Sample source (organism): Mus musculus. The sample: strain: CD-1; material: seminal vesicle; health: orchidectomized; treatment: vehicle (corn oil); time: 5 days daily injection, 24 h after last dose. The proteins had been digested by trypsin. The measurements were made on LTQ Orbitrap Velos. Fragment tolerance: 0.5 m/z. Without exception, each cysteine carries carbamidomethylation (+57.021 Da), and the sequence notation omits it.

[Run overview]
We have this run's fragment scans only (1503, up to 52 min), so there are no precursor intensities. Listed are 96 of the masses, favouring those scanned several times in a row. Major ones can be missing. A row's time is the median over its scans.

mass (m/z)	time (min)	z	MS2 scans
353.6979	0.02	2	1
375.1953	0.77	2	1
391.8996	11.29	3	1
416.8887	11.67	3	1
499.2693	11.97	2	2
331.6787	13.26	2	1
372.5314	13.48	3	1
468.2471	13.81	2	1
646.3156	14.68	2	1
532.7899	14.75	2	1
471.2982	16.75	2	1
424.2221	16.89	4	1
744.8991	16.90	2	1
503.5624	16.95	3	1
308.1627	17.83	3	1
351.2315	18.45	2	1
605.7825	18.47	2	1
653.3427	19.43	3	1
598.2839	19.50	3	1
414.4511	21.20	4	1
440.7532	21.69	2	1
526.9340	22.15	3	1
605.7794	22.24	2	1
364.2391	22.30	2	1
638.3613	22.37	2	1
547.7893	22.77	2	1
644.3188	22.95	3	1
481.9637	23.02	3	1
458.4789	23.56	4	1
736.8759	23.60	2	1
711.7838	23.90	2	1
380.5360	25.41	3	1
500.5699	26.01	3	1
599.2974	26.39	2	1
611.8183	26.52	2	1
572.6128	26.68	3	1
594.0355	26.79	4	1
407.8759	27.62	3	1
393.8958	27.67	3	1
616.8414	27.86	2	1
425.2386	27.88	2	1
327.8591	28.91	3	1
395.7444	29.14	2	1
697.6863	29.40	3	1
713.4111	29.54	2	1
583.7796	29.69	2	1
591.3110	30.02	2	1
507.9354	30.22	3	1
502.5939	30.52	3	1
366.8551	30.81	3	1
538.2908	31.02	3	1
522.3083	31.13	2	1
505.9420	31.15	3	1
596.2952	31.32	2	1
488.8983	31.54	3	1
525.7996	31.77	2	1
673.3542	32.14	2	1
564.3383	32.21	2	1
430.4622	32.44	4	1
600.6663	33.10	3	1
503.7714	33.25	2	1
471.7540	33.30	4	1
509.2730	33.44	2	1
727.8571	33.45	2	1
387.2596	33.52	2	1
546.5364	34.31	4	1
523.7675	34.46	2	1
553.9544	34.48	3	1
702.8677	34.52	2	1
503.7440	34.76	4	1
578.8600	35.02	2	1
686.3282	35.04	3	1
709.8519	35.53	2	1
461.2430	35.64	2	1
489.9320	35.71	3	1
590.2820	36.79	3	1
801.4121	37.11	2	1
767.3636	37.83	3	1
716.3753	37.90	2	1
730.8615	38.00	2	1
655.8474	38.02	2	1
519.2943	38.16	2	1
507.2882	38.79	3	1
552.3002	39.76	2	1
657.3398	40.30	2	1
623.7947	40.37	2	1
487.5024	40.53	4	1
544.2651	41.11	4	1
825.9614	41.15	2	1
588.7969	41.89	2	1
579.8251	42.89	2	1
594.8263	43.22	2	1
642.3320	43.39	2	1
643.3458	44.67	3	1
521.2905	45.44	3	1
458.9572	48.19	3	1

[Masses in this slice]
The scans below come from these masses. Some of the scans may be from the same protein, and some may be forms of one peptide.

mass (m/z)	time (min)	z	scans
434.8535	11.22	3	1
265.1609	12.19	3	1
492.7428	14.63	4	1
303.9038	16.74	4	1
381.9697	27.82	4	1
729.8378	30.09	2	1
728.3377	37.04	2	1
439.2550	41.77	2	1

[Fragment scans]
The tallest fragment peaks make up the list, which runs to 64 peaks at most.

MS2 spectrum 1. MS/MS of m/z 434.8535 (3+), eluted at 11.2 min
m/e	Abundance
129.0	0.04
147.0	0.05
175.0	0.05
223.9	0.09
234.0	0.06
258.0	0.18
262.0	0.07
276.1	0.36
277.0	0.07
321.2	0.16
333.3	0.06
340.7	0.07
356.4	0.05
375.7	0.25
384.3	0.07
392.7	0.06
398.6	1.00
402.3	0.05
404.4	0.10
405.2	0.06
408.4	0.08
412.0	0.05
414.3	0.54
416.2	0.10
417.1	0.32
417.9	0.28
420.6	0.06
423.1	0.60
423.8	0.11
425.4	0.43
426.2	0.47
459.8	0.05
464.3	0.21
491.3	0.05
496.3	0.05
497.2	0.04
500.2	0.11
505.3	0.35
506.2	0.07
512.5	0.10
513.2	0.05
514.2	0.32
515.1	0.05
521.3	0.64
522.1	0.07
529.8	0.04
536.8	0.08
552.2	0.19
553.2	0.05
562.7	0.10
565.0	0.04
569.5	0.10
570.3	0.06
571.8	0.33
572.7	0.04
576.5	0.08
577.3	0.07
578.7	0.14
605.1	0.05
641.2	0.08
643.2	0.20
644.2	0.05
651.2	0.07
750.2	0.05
Suggested sequence: CTNSCKFEEK
P(correct): 99%
Next best: nothing close
Source protein: Prostate and testis expressed 6 (Pate6, Q9CQB8)
Annotated peaks:
147.0 y1
276.1 y2
405.2 y3
552.2 y4
340.7 y5^2+
420.6 y6^2+
464.3 y7^2+
521.3 y8^2+
571.8 y9^2+
262.0 b2
514.2 b8^2+
578.7 b9^2+
258.0 y2-H2O
562.7 y9-H2O^2+
505.3 b8-H2O^2+
569.5 b9-H2O^2+
234.0 a2
553.2 y4 iso1

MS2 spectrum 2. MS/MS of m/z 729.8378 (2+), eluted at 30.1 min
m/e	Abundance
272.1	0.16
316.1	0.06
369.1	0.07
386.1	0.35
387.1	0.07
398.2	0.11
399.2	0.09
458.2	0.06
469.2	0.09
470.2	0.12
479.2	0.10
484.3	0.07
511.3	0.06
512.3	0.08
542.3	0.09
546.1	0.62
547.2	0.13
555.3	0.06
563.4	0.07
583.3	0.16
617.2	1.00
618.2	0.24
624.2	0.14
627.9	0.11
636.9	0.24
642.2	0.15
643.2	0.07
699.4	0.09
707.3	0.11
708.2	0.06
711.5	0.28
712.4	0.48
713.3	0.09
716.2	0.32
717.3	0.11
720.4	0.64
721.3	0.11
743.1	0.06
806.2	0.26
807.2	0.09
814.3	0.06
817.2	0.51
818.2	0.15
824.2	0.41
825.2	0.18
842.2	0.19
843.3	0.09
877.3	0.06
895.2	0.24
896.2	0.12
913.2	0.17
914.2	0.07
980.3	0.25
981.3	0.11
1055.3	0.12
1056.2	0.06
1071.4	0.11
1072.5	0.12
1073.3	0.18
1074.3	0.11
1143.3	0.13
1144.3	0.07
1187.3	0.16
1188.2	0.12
Suggested sequence: SVEYYTVACNPR
P(correct): 99%
Next best: nothing close
Source protein: Eosinophil cationic-type ribonuclease 3 (Ear3, O35290)
Annotated peaks:
272.1 y2
386.1 y3
546.1 y4
617.2 y5
716.2 y6
817.2 y7
980.3 y8
1143.3 y9
636.9 y10^2+
316.1 b3
479.2 b4
642.2 b5
743.1 b6
842.2 b7
913.2 b8
1073.3 b9
1187.3 b10
369.1 y3-NH3
563.4 y9-H2O^2+
624.2 b5-H2O
824.2 b7-H2O
895.2 b8-H2O
1055.3 b9-H2O
814.3 a7
720.4 parent-H2O^2+
387.1 y3 iso1
547.2 y4 iso1
618.2 y5 iso1
643.2 b5 iso1
717.3 y6 iso1
818.2 y7 iso1
825.2 b7-H2O iso1
843.3 b7 iso1
896.2 b8-H2O iso1
914.2 b8 iso1
981.3 y8 iso1
1056.2 b9-H2O iso1
1074.3 b9 iso1
1144.3 y9 iso1
1188.2 b10 iso1

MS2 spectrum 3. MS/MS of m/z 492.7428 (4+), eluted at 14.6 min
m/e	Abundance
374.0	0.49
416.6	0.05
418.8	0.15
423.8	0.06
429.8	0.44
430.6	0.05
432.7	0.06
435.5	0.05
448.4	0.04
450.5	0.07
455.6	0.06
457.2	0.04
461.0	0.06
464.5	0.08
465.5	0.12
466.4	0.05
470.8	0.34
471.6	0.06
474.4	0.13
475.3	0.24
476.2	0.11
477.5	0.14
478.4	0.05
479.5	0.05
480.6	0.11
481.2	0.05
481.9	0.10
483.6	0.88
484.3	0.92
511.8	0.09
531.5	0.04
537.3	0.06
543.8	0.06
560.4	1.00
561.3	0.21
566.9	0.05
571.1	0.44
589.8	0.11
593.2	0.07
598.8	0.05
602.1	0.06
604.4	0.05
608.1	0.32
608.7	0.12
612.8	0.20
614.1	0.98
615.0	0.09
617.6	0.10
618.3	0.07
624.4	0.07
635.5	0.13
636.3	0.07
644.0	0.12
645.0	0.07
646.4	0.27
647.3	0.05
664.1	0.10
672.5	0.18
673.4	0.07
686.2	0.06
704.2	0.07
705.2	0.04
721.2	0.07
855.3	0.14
Suggested sequence: KETCTTKPGETCMIRR
P(correct): 99%
Next best: nothing close
Source protein: Prostate and testis expressed 6 (Pate6, Q9CQB8)
Annotated peaks:
418.8 y6^2+
511.8 y8^2+
560.4 y9^2+
374.0 y9^3+
624.4 y10^2+
484.3 y12^3+
571.1 y14^3+
614.1 y15^3+
721.2 b6
617.6 b11^2+

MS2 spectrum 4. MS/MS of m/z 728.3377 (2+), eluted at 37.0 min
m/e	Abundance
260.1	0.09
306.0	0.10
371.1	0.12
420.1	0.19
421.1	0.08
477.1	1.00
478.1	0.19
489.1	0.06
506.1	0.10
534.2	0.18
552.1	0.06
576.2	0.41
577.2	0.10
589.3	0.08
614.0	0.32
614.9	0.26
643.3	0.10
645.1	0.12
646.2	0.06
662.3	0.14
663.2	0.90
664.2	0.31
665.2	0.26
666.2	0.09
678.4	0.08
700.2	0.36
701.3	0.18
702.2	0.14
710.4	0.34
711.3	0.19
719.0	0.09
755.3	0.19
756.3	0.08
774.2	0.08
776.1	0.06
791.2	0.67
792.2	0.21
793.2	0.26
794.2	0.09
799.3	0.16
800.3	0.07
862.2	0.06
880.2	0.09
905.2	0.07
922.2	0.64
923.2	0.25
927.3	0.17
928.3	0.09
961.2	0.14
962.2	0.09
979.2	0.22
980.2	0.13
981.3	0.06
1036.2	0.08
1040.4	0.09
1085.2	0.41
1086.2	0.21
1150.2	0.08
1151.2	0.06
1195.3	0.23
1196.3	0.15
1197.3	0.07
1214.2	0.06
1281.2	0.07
Suggested sequence: LGAEYMQSVGNMR
P(correct): 99%
Next best: nothing close
Source protein: Serotransferrin (Tf, Q921I1)
Annotated peaks:
306.0 y2
420.1 y3
477.1 y4
576.2 y5
663.2 y6
791.2 y7
922.2 y8
1085.2 y9
643.3 y11^2+
371.1 b4
534.2 b5
793.2 b7
880.2 b8
979.2 b9
1036.2 b10
774.2 y7-NH3
905.2 y8-NH3
776.1 b7-NH3
862.2 b8-H2O
506.1 a5
719.0 parent-H2O^2+
421.1 y3 iso1
478.1 y4 iso1
577.2 y5 iso1
664.2 y6 iso1
792.2 y7 iso1
794.2 b7 iso1
923.2 y8 iso1
980.2 b9 iso1
1086.2 y9 iso1

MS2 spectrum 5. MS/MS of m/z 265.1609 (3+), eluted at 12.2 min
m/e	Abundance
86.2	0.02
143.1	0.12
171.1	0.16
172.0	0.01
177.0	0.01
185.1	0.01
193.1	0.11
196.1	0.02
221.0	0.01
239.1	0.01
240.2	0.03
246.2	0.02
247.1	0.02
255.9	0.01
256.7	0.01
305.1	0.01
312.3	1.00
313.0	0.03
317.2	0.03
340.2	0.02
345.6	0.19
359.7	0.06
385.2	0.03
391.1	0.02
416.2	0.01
Suggested sequence: GLTHPIR
P(correct): 65%
Next best: nothing close
Source protein: Glutathione S-transferase Mu 1 (Gstm1, P10649), if the peptide is right
Annotated peaks:
385.2 y3
193.1 y3^2+
312.3 y5^2+
171.1 b2
359.7 y6-H2O^2+
143.1 a2
86.2 immonium L/I

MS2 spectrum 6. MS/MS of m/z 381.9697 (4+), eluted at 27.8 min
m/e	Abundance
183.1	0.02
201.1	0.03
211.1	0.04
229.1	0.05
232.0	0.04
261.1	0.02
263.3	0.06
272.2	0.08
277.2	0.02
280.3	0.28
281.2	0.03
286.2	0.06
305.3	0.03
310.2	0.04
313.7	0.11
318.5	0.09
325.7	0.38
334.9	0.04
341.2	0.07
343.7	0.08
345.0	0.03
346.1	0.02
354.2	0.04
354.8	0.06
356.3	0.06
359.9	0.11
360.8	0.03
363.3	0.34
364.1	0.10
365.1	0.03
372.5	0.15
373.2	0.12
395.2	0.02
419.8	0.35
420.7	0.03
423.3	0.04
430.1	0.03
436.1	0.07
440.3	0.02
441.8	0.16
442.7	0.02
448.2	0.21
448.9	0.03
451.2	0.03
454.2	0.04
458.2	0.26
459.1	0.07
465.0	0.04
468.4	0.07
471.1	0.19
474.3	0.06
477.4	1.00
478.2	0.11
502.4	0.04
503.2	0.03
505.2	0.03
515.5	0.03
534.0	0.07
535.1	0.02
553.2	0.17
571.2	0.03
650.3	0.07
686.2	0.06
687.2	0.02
Suggested sequence: LSQELDLVSHKVR picked at isotope +1
P(correct): 99%
Next best: nothing close
Source protein: Nucleobindin-2 (Nucb2, P81117)
Annotated peaks:
313.7 y5^2+
363.3 y6^2+
419.8 y7^2+
280.3 y7^3+
477.4 y8^2+
318.5 y8^3+
471.1 y12^3+
201.1 b2
458.2 b4
459.1 b4 iso1

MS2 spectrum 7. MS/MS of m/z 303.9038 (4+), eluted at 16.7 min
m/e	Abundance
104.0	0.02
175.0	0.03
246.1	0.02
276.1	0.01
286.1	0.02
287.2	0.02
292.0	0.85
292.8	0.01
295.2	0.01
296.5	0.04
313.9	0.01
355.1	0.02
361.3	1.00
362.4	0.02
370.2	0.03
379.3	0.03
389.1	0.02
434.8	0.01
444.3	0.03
Suggested sequence: SGAQFFTLEGR
P(correct): 45%
Next best: nothing close
Source protein: 480-kDa ankyrinG (Ank3, W6PPR4), if the peptide is right
Annotated peaks:
175.0 y1
361.3 y3
370.2 b7^2+
362.4 y3 iso1

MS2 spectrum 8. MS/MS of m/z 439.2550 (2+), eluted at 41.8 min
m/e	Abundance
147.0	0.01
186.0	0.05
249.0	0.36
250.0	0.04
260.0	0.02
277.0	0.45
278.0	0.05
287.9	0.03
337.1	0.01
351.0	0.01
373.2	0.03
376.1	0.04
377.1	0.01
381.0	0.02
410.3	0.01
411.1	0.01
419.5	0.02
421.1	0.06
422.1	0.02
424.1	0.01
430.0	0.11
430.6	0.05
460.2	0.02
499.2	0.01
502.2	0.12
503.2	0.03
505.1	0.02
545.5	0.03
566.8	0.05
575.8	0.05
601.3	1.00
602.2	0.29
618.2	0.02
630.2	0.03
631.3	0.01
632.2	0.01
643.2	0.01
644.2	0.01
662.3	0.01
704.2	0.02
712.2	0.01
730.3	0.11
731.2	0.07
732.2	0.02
Suggested sequence: EFIDLLK
P(correct): 30%
Next best: EFIDILK 30%
Leucine and isoleucine cannot be told apart here.
Source protein: Ankyrin repeat domain-containing protein 26 (Ankrd26, Q811D2) (or a close relative), if the peptide is right
Annotated peaks for the first candidate:
373.2 y3
601.3 y5
277.0 b2
730.3 y6-H2O
249.0 a2
430.0 parent-H2O^2+
602.2 y5 iso1

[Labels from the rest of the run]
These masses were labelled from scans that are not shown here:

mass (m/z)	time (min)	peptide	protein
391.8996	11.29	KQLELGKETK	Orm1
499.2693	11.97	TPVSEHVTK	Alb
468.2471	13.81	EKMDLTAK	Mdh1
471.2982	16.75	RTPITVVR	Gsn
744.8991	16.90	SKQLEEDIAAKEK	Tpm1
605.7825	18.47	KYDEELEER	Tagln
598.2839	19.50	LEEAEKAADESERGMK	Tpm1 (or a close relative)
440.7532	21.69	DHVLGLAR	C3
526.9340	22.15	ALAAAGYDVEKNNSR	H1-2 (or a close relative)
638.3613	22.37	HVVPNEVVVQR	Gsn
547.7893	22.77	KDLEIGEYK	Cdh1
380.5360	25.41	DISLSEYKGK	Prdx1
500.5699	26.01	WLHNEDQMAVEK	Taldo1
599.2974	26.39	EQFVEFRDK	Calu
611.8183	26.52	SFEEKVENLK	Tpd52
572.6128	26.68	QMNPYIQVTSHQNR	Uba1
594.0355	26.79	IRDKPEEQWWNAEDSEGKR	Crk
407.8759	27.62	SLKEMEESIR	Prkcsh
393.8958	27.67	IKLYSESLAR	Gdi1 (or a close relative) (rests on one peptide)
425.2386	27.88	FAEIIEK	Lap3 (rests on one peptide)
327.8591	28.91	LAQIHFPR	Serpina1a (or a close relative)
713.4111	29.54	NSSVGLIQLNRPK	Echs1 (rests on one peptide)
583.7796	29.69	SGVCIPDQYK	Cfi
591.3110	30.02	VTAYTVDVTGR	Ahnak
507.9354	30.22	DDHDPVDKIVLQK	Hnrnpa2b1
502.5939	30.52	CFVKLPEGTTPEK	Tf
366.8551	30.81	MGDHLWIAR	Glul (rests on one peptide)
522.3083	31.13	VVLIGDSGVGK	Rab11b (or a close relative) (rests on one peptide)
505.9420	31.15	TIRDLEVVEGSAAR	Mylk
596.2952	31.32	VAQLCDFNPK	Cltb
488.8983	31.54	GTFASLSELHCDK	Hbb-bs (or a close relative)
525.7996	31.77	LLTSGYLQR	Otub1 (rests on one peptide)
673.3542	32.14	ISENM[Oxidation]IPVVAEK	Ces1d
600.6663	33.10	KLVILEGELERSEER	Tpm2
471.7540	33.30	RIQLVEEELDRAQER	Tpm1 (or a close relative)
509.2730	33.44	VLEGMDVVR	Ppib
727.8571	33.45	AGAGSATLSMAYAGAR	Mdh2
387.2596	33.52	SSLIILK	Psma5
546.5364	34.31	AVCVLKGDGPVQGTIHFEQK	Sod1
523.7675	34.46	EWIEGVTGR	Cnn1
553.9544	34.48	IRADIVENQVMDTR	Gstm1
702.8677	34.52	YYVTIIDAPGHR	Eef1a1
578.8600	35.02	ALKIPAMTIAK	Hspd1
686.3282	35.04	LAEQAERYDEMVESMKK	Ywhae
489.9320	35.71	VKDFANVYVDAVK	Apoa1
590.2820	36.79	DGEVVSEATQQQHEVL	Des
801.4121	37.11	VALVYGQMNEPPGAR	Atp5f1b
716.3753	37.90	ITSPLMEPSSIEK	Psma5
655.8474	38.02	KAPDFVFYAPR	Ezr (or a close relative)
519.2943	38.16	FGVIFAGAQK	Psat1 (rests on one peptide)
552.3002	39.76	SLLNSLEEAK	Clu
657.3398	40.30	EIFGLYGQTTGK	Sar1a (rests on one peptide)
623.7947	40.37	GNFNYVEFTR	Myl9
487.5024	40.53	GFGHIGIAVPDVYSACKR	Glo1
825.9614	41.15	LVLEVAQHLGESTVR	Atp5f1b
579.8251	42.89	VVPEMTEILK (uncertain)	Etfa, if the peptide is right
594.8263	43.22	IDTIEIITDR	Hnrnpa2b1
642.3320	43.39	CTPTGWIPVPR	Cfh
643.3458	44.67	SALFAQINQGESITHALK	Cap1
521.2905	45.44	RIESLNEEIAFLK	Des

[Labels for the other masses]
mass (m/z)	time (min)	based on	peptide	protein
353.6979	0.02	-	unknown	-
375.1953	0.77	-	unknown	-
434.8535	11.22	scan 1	CTNSCKFEEK	Pate6
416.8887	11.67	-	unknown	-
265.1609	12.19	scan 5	GLTHPIR (uncertain)	Gstm1, if the peptide is right
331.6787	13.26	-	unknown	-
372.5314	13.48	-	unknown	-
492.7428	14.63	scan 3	KETCTTKPGETCMIRR	Pate6
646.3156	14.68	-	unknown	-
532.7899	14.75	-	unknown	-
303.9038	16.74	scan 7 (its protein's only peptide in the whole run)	SGAQFFTLEGR (only a guess)	Ank3, if the peptide is right (rests on one peptide)
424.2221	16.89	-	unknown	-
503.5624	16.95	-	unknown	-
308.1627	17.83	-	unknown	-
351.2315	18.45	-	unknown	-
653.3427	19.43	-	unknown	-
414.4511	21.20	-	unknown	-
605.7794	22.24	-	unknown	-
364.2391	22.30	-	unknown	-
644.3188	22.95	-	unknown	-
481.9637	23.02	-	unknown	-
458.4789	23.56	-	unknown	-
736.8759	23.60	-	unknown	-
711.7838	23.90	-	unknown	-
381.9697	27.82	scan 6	LSQELDLVSHKVR picked at isotope +1	Nucb2
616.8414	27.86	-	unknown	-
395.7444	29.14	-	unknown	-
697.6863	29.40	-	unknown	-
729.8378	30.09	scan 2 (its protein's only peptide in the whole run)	SVEYYTVACNPR	Ear3 (rests on one peptide)
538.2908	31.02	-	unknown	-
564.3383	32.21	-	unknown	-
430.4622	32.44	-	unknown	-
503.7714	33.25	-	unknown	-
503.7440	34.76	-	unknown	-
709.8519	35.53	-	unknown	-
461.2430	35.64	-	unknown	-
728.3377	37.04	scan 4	LGAEYMQSVGNMR	Tf
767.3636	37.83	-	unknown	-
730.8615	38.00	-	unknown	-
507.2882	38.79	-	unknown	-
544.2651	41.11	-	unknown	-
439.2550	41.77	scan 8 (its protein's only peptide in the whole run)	EFIDLLK (only a guess)	Ankrd26 (or a close relative), if the peptide is right (rests on one peptide)
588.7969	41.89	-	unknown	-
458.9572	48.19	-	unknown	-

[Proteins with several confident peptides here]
- Scans 1 and 3: 2 peptides of Prostate and testis expressed 6 (Pate6, Q9CQB8). These scans cover residues 37-52 and 69-78 of its 106 residues.